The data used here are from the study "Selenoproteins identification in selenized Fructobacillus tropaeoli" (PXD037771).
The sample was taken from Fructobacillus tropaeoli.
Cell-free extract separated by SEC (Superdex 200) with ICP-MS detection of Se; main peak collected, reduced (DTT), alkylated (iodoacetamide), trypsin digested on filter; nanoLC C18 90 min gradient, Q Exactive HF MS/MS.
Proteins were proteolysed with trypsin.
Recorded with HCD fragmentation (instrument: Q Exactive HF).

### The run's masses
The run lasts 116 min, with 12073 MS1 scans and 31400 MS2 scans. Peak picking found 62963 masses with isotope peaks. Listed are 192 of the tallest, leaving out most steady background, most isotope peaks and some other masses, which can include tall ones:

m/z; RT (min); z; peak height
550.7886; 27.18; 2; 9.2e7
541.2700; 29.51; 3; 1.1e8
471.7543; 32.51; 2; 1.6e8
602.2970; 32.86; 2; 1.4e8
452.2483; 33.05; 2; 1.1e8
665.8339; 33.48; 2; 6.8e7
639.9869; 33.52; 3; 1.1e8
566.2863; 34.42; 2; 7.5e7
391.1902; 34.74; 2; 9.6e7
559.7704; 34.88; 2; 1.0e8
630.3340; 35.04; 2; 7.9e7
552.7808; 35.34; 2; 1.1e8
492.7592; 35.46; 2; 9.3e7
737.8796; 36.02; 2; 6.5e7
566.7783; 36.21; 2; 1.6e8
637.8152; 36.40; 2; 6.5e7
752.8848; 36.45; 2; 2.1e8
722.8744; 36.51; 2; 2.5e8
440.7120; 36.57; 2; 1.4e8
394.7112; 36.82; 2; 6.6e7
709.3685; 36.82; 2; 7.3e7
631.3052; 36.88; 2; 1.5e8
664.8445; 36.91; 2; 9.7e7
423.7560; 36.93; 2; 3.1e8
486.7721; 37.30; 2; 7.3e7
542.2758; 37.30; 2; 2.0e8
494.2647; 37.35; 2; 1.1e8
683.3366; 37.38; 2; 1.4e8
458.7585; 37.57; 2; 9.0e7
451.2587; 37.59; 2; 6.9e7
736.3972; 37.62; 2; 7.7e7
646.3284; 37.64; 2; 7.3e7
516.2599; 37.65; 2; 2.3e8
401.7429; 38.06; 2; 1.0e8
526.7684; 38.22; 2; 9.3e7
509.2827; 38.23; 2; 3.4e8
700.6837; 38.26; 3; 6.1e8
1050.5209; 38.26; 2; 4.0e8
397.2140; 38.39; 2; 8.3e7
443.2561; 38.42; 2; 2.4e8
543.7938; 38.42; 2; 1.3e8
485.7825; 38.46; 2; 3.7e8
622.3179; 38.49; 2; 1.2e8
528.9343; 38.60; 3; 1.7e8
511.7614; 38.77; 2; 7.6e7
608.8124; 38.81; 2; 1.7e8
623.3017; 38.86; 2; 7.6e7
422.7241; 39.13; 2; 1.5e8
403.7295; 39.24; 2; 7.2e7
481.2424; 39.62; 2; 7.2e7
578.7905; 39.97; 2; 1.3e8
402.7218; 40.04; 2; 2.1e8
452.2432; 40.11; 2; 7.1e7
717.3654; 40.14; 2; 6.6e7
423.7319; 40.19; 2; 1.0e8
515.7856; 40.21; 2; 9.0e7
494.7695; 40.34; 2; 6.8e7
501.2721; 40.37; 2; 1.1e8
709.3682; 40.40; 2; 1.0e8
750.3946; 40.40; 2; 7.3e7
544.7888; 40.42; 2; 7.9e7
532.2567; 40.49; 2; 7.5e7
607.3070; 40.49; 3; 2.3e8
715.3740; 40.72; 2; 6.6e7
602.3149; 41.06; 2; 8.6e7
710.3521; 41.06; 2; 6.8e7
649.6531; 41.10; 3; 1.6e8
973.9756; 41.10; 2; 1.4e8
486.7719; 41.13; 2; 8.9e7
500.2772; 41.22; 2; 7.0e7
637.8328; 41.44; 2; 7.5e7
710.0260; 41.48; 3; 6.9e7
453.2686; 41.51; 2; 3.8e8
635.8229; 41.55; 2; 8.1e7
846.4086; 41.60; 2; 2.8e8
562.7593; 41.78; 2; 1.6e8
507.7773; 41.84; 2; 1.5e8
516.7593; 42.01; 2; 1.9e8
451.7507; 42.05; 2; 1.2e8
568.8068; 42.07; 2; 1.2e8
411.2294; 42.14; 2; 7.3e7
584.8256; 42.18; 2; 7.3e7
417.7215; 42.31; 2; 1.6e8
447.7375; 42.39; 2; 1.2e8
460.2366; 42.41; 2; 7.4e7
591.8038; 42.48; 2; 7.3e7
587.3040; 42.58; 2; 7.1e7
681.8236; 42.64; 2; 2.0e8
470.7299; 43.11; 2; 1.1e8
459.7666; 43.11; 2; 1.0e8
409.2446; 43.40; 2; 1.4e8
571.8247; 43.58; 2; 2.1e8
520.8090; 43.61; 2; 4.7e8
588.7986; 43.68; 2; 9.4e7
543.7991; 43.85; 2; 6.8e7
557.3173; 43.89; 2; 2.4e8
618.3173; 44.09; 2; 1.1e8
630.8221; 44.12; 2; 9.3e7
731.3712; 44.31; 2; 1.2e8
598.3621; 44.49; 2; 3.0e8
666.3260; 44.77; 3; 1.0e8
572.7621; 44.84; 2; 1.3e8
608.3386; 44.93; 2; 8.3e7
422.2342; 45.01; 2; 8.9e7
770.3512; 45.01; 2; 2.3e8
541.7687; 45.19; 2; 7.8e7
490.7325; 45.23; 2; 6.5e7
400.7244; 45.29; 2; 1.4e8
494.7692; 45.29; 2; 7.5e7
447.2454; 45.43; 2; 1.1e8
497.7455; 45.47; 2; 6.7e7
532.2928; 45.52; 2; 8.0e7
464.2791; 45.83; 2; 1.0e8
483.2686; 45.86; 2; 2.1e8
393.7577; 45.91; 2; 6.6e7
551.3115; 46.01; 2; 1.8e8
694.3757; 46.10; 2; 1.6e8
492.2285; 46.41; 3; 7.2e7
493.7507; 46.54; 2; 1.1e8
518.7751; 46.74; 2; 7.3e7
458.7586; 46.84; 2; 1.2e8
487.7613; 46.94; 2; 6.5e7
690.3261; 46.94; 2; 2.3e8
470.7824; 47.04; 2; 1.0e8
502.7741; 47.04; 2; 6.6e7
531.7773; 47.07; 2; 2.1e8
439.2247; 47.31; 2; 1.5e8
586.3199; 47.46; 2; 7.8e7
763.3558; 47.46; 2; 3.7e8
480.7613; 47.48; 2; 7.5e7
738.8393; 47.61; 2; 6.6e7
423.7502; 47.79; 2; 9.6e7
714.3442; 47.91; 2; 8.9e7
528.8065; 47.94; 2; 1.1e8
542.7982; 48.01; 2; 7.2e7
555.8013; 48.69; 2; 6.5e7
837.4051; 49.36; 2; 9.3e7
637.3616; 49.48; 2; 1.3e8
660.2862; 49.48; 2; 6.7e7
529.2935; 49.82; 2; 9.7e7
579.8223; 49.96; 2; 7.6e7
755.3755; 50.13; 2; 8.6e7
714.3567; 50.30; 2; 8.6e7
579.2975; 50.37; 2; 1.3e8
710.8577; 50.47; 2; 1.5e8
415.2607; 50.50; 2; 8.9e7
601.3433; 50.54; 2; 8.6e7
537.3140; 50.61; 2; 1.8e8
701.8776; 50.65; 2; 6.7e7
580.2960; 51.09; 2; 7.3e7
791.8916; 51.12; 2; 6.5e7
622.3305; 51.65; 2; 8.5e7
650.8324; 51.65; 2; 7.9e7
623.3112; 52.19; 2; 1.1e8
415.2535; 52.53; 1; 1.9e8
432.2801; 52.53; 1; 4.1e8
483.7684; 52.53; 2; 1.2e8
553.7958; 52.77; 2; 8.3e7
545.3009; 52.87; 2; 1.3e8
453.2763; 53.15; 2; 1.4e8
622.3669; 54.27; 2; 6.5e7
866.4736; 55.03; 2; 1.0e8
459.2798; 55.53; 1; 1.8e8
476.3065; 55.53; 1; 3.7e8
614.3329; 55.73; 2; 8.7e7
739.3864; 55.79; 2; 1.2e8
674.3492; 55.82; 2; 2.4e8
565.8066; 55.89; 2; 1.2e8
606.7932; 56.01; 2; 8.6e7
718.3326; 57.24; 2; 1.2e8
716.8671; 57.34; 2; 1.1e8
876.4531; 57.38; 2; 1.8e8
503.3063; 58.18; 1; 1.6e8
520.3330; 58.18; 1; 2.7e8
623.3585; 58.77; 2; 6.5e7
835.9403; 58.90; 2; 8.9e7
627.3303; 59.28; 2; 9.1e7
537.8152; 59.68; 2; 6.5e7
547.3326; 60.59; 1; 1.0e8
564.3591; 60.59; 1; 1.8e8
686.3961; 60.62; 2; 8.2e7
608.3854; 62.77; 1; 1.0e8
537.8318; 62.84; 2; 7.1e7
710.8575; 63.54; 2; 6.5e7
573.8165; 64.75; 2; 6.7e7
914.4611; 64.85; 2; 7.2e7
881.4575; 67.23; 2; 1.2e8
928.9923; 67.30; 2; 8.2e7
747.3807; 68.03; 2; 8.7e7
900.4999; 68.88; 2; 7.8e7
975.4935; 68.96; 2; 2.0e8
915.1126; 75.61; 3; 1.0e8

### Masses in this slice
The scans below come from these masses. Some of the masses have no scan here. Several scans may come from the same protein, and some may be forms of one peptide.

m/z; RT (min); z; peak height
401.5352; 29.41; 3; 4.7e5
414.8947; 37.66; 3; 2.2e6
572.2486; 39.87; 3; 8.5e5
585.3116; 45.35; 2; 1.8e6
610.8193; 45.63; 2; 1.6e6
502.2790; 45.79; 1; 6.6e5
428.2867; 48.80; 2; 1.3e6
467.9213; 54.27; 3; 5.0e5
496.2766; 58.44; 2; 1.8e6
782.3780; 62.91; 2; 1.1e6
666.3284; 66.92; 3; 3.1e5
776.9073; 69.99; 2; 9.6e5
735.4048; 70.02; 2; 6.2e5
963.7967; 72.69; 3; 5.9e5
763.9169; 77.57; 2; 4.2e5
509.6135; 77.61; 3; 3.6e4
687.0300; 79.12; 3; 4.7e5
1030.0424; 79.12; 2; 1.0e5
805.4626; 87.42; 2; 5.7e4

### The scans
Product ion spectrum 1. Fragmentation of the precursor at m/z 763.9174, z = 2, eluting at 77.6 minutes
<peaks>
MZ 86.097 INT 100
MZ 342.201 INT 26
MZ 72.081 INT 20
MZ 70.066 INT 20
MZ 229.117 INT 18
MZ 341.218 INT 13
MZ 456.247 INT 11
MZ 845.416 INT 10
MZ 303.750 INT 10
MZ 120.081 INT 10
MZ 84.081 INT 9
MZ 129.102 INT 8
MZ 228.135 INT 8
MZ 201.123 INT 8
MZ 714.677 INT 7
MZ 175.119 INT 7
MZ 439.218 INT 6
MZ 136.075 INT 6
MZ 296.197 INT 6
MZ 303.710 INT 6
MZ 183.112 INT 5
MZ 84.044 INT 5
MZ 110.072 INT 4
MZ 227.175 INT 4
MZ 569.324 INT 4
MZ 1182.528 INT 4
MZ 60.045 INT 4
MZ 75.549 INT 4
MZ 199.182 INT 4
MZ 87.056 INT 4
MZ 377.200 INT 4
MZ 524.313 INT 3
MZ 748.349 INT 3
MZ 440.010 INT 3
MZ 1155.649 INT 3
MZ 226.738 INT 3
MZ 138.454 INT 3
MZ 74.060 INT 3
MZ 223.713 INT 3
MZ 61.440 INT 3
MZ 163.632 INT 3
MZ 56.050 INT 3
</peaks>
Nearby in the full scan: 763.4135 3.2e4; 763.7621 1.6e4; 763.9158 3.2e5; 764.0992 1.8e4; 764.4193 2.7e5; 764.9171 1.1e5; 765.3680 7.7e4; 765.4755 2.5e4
Candidates:
#1 LDLLNLPEELMAR, probability 98%
Matched peaks: y1 (175.119); y3 (377.200); y7 (845.416); b2 (229.117); b3 (342.201); b5 (569.324); a2 (201.123); internal LL (227.175); internal LN (228.135); internal LLN (341.218); internal DLLN (456.247); Imm-P (70.066); Imm-E-H2O (84.044); Imm-L/I (86.097); Imm-N (87.056)

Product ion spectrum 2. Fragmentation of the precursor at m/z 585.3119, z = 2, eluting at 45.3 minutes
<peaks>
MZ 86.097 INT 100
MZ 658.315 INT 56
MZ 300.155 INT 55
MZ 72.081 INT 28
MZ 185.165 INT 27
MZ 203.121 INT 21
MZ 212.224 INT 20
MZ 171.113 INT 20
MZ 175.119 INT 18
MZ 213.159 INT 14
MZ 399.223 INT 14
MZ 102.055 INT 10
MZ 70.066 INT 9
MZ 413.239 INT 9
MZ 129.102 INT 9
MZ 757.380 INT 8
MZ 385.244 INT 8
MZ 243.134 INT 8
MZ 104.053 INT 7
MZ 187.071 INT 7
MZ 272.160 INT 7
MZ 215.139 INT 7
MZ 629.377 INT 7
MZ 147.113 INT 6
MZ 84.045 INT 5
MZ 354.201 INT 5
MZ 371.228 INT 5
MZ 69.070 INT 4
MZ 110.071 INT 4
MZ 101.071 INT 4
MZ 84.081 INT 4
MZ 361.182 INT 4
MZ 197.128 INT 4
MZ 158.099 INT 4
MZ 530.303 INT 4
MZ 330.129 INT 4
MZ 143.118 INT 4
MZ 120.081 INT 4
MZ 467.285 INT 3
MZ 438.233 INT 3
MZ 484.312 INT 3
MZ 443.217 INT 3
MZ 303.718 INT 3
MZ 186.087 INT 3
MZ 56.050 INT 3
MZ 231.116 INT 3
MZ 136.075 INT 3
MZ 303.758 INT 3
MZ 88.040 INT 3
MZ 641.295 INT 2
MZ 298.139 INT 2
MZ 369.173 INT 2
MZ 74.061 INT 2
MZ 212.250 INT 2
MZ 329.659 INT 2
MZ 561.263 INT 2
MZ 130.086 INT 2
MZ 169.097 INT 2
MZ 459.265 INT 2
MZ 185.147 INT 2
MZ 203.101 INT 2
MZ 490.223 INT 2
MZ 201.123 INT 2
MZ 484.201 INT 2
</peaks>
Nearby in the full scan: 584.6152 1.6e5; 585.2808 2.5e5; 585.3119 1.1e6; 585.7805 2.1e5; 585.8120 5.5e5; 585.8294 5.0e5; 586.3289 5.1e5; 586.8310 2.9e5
Candidates:
#1 IGEIVPAEADR, probability 99%
Matched peaks: y1 (175.119); y3 (361.182); y4 (490.223); y5 (561.263); y6 (658.315); y6++ (329.659); y7 (757.380); b2 (171.113); b3 (300.155); b4 (413.239); y6-NH3 (641.295); a2 (143.118); a3 (272.160); a4 (385.244); internal PA (169.097); internal IV-CO (185.165); internal GE (187.071); internal VP (197.128); internal IV (213.159); internal EI-CO (215.139); internal EI (243.134); internal PAE (298.139); internal GEIV (399.223); internal PAEAD (484.201); Imm-P (70.066); Imm-V (72.081); Imm-E-H2O (84.045); Imm-L/I (86.097); Imm-D (88.040); Imm-E (102.055)

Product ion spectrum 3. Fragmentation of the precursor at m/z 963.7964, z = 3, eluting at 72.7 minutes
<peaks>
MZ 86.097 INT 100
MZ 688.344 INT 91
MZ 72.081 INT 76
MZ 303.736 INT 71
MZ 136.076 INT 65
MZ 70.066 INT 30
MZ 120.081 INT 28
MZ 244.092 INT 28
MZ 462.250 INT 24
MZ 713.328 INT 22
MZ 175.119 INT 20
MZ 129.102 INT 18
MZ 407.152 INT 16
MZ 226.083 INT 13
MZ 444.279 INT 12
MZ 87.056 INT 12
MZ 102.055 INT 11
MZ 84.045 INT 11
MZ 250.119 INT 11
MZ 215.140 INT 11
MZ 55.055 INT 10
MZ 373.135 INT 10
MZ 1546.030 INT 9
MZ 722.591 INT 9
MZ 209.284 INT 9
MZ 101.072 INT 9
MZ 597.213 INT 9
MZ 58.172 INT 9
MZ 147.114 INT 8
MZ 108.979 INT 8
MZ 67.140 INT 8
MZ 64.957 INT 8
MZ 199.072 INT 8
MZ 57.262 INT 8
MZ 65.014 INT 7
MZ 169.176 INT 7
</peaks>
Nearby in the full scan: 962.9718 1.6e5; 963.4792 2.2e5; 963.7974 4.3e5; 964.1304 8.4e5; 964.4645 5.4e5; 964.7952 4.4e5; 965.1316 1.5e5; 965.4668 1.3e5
Candidates:
#1 DQEVAHQDLVENYLTDFALPEGMVR, probability 60%
Matched peaks: y1 (175.119); y4 (462.250); y6 (688.344); b2 (244.092); b3 (373.135); b2-H2O (226.083); internal LT (215.140); Imm-P (70.066); Imm-V (72.081); Imm-E-H2O (84.045); Imm-L/I (86.097); Imm-N (87.056); Imm-Q (101.072); Imm-E (102.055); Imm-F (120.081); Imm-Y (136.076)

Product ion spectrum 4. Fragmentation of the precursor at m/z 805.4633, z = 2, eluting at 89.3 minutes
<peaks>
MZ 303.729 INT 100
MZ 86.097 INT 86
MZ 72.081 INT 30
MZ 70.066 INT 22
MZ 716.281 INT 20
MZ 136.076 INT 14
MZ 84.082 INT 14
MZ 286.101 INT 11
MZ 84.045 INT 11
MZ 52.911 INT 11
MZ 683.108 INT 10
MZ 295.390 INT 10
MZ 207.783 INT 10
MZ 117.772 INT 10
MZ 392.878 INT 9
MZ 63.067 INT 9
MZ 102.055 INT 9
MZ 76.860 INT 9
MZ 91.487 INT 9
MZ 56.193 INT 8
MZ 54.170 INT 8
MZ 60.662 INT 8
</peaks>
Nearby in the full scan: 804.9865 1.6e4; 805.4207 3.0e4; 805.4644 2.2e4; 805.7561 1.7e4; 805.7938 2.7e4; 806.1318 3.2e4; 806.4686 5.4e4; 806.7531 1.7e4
Candidates: no reliable match

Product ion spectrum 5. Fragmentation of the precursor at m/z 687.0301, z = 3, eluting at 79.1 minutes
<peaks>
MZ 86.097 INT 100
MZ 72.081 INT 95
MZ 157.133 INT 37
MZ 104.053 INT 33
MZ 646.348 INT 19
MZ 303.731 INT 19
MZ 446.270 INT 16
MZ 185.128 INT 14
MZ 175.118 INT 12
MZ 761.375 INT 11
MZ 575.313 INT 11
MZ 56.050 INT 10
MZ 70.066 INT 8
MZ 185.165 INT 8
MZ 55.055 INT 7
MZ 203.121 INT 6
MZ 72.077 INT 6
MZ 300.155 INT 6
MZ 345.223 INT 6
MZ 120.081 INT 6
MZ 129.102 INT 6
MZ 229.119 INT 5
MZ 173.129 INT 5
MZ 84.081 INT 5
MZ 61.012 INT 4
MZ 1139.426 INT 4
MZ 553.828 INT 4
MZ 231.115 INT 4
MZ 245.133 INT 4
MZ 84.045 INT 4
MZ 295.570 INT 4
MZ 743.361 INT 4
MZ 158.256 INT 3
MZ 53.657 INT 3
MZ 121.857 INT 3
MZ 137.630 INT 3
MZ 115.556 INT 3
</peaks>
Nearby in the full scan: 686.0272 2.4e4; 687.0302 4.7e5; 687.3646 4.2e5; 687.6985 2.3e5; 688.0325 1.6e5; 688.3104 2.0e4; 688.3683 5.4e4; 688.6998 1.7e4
Candidates:
#1 AIDESQVVLMVLDAETGIR, probability 99%
Matched peaks: y1 (175.118); y3 (345.223); y4 (446.270); y5 (575.313); y6 (646.348); y7 (761.375); b2 (185.128); b3 (300.155); b7 (743.361); a2 (157.133); internal MV-CO (203.121); internal ID (229.119); internal MV (231.115); internal LM (245.133); Imm-V (72.081); Imm-E-H2O (84.045); Imm-L/I (86.097); Imm-M (104.053)

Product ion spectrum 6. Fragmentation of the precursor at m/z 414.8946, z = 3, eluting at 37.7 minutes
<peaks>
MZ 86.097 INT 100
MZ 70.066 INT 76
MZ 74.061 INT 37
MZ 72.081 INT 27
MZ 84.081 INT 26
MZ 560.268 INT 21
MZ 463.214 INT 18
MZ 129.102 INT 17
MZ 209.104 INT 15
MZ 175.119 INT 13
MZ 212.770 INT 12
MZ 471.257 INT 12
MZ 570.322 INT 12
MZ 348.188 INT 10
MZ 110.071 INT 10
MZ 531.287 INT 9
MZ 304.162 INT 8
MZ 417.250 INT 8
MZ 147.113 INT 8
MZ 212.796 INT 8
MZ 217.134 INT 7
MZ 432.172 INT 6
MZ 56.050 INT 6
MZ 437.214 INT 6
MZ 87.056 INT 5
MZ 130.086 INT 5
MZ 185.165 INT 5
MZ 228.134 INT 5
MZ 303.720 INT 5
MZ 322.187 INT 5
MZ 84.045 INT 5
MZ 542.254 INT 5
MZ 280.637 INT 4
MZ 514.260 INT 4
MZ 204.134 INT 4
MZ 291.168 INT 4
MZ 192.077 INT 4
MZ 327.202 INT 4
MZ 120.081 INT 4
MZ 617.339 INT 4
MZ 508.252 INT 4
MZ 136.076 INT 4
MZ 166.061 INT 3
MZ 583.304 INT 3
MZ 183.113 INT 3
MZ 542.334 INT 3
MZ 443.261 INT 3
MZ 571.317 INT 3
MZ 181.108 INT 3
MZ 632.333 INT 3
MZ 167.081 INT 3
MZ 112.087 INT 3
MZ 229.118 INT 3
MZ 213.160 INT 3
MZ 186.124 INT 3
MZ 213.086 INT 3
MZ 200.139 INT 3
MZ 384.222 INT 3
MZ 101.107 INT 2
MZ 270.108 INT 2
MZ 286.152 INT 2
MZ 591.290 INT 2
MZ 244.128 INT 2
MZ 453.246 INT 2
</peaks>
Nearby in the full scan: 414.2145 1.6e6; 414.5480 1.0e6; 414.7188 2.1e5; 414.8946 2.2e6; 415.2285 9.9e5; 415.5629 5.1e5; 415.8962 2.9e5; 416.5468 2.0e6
Candidates: none found

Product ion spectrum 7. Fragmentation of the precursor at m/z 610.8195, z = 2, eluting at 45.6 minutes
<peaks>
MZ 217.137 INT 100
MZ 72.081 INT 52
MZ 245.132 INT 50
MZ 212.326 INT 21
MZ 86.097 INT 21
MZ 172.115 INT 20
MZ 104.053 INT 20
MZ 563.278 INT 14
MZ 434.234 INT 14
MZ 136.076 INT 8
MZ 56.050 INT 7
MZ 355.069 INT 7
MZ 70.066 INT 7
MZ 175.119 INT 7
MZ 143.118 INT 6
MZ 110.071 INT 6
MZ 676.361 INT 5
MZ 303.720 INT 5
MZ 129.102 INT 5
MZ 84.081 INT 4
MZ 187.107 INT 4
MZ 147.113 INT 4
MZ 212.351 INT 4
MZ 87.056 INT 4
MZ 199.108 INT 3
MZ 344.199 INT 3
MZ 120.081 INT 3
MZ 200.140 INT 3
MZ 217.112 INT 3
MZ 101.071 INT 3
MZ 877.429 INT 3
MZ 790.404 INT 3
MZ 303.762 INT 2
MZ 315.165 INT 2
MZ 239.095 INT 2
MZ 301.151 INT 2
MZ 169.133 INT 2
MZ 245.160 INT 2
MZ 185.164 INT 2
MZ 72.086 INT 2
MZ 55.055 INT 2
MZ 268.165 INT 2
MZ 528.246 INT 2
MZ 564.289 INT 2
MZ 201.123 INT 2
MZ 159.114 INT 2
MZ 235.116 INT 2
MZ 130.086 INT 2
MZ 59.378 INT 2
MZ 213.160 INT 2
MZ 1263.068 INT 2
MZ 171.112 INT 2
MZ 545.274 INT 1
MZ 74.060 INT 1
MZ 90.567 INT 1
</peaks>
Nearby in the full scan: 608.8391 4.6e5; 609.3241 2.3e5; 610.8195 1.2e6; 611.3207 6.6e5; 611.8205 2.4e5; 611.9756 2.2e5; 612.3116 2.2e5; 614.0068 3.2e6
Candidates:
#1 MIVSNIEGTTR, probability 99%
Matched peaks: y1 (175.119); y4 (434.234); y5 (563.278); y6 (676.361); y7 (790.404); y8 (877.429); b2 (245.132); b3 (344.199); b5 (545.274); b5-NH3 (528.246); a2 (217.137); internal VS-CO (159.114); internal IV-CO (185.164); internal VS (187.107); internal IV (213.160); internal VSN (301.151); internal SNI (315.165); Imm-V (72.081); Imm-T (74.060); Imm-L/I (86.097); Imm-N (87.056); Imm-M (104.053)

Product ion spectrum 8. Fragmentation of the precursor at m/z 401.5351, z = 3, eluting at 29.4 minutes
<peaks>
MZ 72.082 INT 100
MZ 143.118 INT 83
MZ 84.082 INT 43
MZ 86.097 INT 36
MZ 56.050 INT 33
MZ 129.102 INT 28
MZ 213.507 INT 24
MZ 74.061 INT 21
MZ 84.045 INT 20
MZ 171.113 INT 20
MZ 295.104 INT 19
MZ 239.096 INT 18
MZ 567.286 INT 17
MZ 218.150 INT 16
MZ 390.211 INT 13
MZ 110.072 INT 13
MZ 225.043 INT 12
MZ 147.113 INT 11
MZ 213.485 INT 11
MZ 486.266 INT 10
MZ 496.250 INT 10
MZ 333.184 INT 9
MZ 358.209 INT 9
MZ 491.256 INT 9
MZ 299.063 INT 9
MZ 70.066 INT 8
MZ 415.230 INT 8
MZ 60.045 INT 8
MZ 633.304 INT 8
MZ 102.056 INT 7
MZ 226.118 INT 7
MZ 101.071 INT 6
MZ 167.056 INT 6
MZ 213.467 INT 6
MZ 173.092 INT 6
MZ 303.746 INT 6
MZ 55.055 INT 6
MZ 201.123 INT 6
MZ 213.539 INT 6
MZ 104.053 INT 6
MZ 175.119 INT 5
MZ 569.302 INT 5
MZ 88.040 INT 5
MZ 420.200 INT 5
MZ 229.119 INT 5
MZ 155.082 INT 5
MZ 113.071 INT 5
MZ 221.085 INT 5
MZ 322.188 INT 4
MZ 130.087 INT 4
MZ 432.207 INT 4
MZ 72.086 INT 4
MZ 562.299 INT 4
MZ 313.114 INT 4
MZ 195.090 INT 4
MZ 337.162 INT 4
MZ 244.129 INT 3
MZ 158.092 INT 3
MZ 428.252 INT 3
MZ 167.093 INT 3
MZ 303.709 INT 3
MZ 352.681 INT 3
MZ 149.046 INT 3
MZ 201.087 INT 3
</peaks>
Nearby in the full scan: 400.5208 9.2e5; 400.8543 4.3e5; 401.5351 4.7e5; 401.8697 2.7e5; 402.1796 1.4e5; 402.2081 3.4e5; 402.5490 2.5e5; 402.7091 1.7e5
Candidates:
#1 AVEAAGHAYASR, probability 98%
Matched peaks: y1 (175.119); y3 (333.184); y4 (496.250); y5 (567.286); y6++ (352.681); b2 (171.113); y1-NH3 (158.092); a2 (143.118); internal AAGH (337.162); Imm-S (60.045); Imm-V (72.082); Imm-E-H2O (84.045); Imm-E (102.056); Imm-H (110.072)
Likely interfering peptide: GLM[Oxidation]AGPGGK, charge 2, m/z 402.21; its peaks: y1 (147.113); y4 (358.209); y5 (415.230); y6 (486.266); y7 (633.304)

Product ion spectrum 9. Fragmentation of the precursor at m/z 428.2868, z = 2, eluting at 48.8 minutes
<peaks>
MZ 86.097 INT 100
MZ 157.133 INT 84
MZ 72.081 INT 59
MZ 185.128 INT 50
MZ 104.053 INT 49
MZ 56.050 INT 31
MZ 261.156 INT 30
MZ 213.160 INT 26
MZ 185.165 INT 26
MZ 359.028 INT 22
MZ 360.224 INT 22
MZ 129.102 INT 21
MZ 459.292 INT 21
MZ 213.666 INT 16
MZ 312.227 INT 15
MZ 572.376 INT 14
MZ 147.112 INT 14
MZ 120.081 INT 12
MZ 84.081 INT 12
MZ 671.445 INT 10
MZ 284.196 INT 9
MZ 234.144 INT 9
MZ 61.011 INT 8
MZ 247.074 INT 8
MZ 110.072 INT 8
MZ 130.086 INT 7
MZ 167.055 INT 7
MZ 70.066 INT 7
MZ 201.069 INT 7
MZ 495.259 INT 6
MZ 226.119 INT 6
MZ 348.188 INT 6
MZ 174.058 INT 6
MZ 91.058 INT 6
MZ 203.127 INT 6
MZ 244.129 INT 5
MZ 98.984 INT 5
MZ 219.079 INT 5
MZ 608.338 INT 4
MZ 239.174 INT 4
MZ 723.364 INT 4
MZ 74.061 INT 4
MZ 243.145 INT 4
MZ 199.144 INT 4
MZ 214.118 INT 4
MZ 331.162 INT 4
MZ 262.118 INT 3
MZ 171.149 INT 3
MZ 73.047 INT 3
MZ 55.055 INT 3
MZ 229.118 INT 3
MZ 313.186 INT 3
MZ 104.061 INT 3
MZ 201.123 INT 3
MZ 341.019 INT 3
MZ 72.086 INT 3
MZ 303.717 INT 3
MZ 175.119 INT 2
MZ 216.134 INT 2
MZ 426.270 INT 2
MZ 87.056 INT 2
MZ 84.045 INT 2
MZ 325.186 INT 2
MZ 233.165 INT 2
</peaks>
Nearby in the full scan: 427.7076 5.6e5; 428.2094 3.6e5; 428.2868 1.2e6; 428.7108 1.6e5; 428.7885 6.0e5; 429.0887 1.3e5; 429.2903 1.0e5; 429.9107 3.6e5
Candidates:
#1 ALVIVVNK, probability 99%
Matched peaks: y1 (147.112); y2 (261.156); y3 (360.224); y4 (459.292); y5 (572.376); y6 (671.445); b2 (185.128); b3 (284.196); y1-H2O (129.102); y1-NH3 (130.086); y2-H2O (243.145); y2-NH3 (244.129); a2 (157.133); internal VV-CO (171.149); internal LV-CO (185.165); internal VV (199.144); internal LV (213.160); internal VN (214.118); internal VIV (312.227); internal VVN (313.186); internal IVVN (426.270); Imm-V (72.081); Imm-K-NH3 (84.081); Imm-L/I (86.097); Imm-N (87.056)
Likely interfering peptide: MDLFNSK, charge 2, m/z 427.71; its peaks: y2 (234.144); b2 (247.074); y3 (348.188); y4 (495.259); y5 (608.338); y6 (723.364)

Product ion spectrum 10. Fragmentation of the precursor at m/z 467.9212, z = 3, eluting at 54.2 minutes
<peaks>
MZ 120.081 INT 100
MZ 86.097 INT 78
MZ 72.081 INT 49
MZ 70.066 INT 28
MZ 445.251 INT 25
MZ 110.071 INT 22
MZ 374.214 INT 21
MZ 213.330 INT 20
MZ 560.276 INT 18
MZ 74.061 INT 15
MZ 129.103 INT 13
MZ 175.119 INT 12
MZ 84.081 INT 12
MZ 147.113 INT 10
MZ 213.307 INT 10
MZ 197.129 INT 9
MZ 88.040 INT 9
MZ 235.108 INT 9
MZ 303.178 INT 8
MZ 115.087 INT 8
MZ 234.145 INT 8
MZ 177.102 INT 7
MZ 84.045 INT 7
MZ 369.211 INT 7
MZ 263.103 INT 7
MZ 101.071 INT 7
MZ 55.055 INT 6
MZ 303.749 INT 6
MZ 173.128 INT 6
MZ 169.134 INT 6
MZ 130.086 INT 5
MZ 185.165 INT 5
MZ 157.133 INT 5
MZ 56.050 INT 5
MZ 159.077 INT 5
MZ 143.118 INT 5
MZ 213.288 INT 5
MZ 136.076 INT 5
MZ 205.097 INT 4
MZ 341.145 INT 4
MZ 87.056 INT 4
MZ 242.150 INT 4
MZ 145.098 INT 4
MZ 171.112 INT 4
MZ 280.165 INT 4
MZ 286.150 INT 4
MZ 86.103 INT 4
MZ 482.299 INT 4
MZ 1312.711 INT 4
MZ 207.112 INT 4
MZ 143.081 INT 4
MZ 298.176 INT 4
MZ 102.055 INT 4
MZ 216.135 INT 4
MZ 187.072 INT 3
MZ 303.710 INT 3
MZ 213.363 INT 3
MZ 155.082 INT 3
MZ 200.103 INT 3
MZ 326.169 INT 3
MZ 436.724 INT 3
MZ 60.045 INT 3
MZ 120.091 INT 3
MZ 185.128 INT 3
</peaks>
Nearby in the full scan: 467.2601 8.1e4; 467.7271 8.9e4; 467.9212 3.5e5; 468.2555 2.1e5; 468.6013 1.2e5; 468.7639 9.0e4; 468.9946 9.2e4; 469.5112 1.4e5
Candidates:
#1 VPVTALGGFDAAQR, probability 85%
Matched peaks: y1 (175.119); y2 (303.178); y3 (374.214); y4 (445.251); y5 (560.276); b2 (197.129); y2-NH3 (286.150); a2 (169.134); internal AA-CO (115.087); internal AA (143.081); internal LG-CO (143.118); internal AL-CO (157.133); internal DA-CO (159.077); internal LG (171.112); internal GF-CO (177.102); internal AL (185.128); internal DA (187.072); internal AQ (200.103); internal GF (205.097); internal FD-CO (235.108); internal ALG (242.150); internal FD (263.103); internal PVT-H2O (280.165); internal PVT (298.176); internal PVTA (369.211); internal PVTAL (482.299); Imm-P (70.066); Imm-V (72.081); Imm-T (74.061); Imm-Q-NH3 (84.045); Imm-L/I (86.097); Imm-D (88.040); Imm-Q (101.071); Imm-F (120.081)

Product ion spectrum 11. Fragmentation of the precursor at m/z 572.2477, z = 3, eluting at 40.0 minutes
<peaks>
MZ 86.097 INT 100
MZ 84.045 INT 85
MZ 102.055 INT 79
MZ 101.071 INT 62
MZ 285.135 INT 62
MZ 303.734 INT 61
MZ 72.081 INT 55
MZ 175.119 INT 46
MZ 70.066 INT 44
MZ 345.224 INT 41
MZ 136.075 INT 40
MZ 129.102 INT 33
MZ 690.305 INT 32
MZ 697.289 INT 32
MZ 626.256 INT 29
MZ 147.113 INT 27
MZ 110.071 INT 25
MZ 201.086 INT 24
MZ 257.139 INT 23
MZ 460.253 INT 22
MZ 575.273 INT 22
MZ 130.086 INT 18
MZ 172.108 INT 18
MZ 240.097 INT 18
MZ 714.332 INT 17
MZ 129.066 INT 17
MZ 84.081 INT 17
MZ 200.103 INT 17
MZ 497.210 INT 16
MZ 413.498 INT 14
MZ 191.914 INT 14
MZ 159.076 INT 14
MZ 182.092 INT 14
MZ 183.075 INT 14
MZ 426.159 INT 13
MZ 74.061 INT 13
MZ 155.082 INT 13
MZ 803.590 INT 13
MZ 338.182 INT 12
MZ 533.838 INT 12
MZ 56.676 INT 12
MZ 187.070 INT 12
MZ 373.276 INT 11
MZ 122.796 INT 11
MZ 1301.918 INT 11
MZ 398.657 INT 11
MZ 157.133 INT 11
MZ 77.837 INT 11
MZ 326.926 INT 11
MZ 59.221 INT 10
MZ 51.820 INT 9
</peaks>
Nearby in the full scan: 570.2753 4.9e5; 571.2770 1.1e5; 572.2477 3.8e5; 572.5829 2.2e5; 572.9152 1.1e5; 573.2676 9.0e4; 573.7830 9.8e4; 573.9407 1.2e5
Candidates:
#1 HFPDEAAEQDDDAVR, probability 99%
Matched peaks: y1 (175.119); y3 (345.224); y4 (460.253); y5 (575.273); y6 (690.305); b2 (285.135); b4 (497.210); b5 (626.256); b6 (697.289); a2 (257.139); Imm-P (70.066); Imm-V (72.081); Imm-E-H2O (84.045); Imm-Q (101.071); Imm-E (102.055); Imm-H (110.071)

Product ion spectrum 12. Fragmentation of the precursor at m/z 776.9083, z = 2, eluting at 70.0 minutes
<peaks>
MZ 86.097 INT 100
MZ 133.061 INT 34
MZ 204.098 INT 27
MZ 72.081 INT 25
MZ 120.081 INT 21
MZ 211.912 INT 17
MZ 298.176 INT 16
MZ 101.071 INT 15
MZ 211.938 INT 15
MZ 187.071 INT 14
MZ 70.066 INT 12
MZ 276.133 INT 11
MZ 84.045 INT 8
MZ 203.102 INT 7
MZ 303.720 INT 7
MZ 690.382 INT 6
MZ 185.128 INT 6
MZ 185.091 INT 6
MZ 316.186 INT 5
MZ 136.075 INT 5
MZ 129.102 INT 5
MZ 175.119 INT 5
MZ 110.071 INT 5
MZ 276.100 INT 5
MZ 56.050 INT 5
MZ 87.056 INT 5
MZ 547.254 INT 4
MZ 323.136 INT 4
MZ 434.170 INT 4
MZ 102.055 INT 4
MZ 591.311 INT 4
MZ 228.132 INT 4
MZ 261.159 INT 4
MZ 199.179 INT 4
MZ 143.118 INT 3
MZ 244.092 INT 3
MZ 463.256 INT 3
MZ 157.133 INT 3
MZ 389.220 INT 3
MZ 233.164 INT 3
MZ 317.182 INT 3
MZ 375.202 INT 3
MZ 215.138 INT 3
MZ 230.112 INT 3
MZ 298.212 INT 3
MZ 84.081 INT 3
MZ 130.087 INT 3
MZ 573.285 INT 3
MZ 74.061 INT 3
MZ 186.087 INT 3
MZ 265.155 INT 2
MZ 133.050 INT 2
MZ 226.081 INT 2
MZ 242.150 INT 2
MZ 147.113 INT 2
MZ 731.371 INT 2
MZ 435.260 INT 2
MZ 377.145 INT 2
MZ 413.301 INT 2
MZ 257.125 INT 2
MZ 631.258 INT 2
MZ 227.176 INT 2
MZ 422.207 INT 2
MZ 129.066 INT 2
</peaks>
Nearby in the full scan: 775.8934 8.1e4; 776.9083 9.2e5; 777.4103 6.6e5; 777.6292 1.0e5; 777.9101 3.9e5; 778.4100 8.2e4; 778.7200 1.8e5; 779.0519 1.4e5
Candidates: no reliable match

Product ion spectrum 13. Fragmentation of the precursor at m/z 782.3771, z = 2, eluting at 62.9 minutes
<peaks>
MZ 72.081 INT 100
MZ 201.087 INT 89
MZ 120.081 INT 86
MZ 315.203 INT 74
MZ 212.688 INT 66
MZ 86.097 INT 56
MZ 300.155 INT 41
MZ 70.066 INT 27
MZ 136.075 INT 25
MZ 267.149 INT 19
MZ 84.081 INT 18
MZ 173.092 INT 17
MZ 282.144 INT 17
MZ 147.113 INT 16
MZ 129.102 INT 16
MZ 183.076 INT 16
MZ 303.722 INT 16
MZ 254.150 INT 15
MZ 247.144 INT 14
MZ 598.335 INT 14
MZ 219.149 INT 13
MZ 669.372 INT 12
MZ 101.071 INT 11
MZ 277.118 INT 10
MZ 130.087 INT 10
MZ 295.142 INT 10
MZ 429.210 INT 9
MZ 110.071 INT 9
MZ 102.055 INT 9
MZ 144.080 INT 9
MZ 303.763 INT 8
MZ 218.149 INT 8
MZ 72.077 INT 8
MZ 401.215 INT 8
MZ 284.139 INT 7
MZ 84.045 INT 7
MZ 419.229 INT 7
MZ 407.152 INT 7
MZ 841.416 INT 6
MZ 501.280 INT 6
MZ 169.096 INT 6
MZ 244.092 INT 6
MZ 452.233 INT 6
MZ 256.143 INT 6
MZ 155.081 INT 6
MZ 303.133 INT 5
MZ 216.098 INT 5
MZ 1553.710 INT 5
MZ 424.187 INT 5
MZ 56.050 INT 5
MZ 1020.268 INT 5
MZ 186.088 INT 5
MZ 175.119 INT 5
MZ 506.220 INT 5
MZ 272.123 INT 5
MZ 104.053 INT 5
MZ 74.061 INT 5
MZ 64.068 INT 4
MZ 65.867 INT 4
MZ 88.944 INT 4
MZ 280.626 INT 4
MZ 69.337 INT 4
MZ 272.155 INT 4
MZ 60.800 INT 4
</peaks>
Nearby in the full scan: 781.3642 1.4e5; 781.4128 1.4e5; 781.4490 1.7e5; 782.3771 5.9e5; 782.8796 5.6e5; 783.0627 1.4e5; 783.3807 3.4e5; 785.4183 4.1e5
Candidates:
#1 EAVFFEGDAPWPAK, probability 99%
Matched peaks: y1 (147.113); y2 (218.149); y3 (315.203); y4 (501.280); y5 (598.335); y6 (669.372); y8 (841.416); b2 (201.087); b3 (300.155); y1-H2O (129.102); y1-NH3 (130.087); b2-H2O (183.076); b3-H2O (282.144); b4-H2O (429.210); a1 (102.055); a2 (173.092); internal AP (169.096); internal VF-CO (219.149); internal GDA (244.092); internal VF (247.144); internal PW-CO (256.143); internal FF-CO (267.149); internal FE (277.118); internal PW (284.139); internal FF (295.142); internal FFE (424.187); Imm-P (70.066); Imm-V (72.081); Imm-E-H2O (84.045); Imm-K-NH3 (84.081); Imm-F (120.081)

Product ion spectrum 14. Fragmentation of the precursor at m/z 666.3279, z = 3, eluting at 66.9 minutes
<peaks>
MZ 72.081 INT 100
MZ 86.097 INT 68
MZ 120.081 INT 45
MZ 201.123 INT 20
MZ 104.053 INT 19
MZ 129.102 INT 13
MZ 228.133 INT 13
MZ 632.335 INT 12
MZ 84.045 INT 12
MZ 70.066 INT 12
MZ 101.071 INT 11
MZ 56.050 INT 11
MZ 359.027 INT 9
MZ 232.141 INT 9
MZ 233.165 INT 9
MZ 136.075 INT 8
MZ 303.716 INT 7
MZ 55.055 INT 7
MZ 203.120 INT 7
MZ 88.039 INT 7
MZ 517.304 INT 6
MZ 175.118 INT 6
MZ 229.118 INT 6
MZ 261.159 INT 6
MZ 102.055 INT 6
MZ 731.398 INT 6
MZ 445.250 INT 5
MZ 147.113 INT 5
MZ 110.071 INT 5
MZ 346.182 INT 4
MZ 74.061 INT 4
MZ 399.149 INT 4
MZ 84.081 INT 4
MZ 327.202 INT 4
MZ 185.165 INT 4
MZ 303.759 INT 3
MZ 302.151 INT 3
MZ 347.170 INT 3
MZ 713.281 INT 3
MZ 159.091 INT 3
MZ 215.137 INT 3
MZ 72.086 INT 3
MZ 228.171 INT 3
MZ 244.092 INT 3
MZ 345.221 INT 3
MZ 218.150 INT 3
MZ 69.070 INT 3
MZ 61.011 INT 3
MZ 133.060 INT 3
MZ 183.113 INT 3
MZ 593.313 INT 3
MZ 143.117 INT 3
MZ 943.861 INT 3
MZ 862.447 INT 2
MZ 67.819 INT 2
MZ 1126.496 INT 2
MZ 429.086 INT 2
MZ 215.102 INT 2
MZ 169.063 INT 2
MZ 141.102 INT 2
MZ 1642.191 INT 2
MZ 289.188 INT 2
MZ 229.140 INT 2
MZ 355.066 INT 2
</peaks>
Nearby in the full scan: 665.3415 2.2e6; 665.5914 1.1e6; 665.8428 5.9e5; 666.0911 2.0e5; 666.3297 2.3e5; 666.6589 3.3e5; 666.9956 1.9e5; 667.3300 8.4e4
Candidates:
#1 FITPEGDEFVMVDTAGIR, probability 90%
Matched peaks: y1 (175.118); y3 (345.221); y5 (517.304); y6 (632.335); y7 (731.398); y8 (862.447); b2 (261.159); a2 (233.165); internal VD (215.102); internal IT (215.137); internal PEGD (399.149); Imm-P (70.066); Imm-V (72.081); Imm-T (74.061); Imm-E-H2O (84.045); Imm-L/I (86.097); Imm-D (88.039); Imm-E (102.055); Imm-M (104.053); Imm-F (120.081)

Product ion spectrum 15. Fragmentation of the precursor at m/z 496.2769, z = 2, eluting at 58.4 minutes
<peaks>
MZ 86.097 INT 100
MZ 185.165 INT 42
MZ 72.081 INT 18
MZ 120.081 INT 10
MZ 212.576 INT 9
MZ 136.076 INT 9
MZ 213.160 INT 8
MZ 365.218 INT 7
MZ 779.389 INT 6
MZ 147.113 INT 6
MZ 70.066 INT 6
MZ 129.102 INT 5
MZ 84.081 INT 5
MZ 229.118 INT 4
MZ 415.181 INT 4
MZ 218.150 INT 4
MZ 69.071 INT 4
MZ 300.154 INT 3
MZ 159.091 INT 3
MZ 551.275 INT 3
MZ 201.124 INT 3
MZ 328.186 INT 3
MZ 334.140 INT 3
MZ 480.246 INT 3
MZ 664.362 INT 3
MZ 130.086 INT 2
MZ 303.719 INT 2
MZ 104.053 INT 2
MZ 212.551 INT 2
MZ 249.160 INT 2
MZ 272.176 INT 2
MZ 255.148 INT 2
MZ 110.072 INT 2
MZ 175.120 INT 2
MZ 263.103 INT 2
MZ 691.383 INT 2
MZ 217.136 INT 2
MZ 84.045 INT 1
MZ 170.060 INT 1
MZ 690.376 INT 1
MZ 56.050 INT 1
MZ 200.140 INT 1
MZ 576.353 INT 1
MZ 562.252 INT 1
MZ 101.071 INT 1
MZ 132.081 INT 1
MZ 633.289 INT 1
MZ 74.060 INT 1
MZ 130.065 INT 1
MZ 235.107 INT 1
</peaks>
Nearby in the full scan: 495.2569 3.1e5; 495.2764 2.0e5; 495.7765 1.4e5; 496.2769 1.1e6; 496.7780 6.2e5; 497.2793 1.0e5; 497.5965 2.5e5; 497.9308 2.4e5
Candidates:
#1 IVDLADFAK, probability 99%
Matched peaks: y1 (147.113); y2 (218.150); y3 (365.218); y4 (480.246); y6 (664.362); y7 (779.389); b2 (213.160); b3 (328.186); y1-H2O (129.102); y1-NH3 (130.086); y2-H2O (200.140); y2-NH3 (201.124); a2 (185.165); internal DL (229.118); internal DF-CO (235.107); internal DF (263.103); internal DLA (300.154); internal ADF (334.140); internal DLAD (415.181); Imm-V (72.081); Imm-K-NH3 (84.081); Imm-L/I (86.097); Imm-F (120.081)

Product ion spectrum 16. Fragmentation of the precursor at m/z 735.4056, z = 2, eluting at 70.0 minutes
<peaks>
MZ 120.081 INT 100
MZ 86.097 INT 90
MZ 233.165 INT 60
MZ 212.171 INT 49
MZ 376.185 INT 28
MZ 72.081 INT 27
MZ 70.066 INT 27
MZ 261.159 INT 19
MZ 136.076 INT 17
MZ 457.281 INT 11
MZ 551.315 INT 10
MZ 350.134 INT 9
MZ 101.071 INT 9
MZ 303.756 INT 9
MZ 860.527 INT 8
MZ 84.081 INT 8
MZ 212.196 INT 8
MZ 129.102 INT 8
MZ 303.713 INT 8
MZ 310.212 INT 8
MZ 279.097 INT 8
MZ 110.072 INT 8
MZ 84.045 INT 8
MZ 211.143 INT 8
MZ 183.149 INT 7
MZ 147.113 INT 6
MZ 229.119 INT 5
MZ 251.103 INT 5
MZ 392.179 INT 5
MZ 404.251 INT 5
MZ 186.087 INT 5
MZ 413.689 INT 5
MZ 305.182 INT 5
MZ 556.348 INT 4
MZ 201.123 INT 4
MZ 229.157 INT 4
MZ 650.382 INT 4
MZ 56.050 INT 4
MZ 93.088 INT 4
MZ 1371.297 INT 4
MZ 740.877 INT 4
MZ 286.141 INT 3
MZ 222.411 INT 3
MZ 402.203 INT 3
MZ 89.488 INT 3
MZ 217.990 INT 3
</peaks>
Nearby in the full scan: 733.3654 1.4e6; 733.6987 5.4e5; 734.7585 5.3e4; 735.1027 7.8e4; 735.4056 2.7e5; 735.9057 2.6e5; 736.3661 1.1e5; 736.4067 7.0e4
Candidates:
#1 FLDYAPIVFVSAK, probability 99%
Matched peaks: y1 (147.113); y3 (305.182); y4 (404.251); y5 (551.315); y6 (650.382); y8 (860.527); b2 (261.159); b3 (376.185); y1-H2O (129.102); y2-NH3 (201.123); y9-H2O++ (457.281); a2 (233.165); internal PI-CO (183.149); internal PI (211.143); internal LD (229.119); internal DY-CO (251.103); internal DY (279.097); internal PIV (310.212); internal DYA (350.134); internal LDY (392.179); internal PIVFV (556.348); Imm-P (70.066); Imm-V (72.081); Imm-K-NH3 (84.081); Imm-L/I (86.097); Imm-F (120.081); Imm-Y (136.076)

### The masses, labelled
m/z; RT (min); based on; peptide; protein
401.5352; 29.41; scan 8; AVEAAGHAYASR; Hydroxymethylglutaryl-CoA reductase (HMG1) (A0ABM9MV35)
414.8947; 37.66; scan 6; unlabelled; -
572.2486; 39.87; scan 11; HFPDEAAEQDDDAVR; der
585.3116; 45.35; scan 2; IGEIVPAEADR; purM
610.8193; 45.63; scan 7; MIVSNIEGTTR; der
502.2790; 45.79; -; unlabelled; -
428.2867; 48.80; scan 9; ALVIVVNK; der
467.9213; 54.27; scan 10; VPVTALGGFDAAQR; Hydroxymethylglutaryl-CoA reductase (HMG1) (A0ABM9MV35)
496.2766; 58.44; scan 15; IVDLADFAK; Hydroxymethylglutaryl-CoA reductase (HMG1) (A0ABM9MV35)
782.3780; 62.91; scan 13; EAVFFEGDAPWPAK; purM
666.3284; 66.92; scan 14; FITPEGDEFVMVDTAGIR; der
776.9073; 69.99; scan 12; unlabelled; -
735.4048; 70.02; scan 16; FLDYAPIVFVSAK; der
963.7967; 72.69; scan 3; DQEVAHQDLVENYLTDFALPEGMVR (uncertain); Hydroxymethylglutaryl-CoA reductase (HMG1) (A0ABM9MV35), if the peptide is right
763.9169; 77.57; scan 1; LDLLNLPEELMAR; Hydroxymethylglutaryl-CoA reductase (HMG1) (A0ABM9MV35)
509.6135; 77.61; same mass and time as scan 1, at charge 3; LDLLNLPEELMAR; Hydroxymethylglutaryl-CoA reductase (HMG1) (A0ABM9MV35)
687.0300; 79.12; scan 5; AIDESQVVLMVLDAETGIR; der
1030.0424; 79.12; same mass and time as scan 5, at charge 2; AIDESQVVLMVLDAETGIR; der
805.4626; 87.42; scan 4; unlabelled; -

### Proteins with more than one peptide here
- Scans 1, 8, 10 and 15: 4 peptides of Hydroxymethylglutaryl-CoA reductase (HMG1) (R53137_KAKDMLNK_00869, A0ABM9MV35). These scans cover residues 14-26, 212-234 and 264-275 of its 412 residues. Scan 3 may belong here too.
- Scans 2 and 13: 2 peptides of Phosphoribosylformylglycinamidine cyclo-ligase (purM, A0ABN9YYQ2). These scans cover residues 328-352 of its 352 residues.
- Scans 5, 7, 9, 11, 14 and 16: 6 peptides of GTPase Der (der, A0ABM9MLR9). These scans cover residues 162-176, 200-210, 217-234, 254-272, 288-295 and 319-331 of its 436 residues.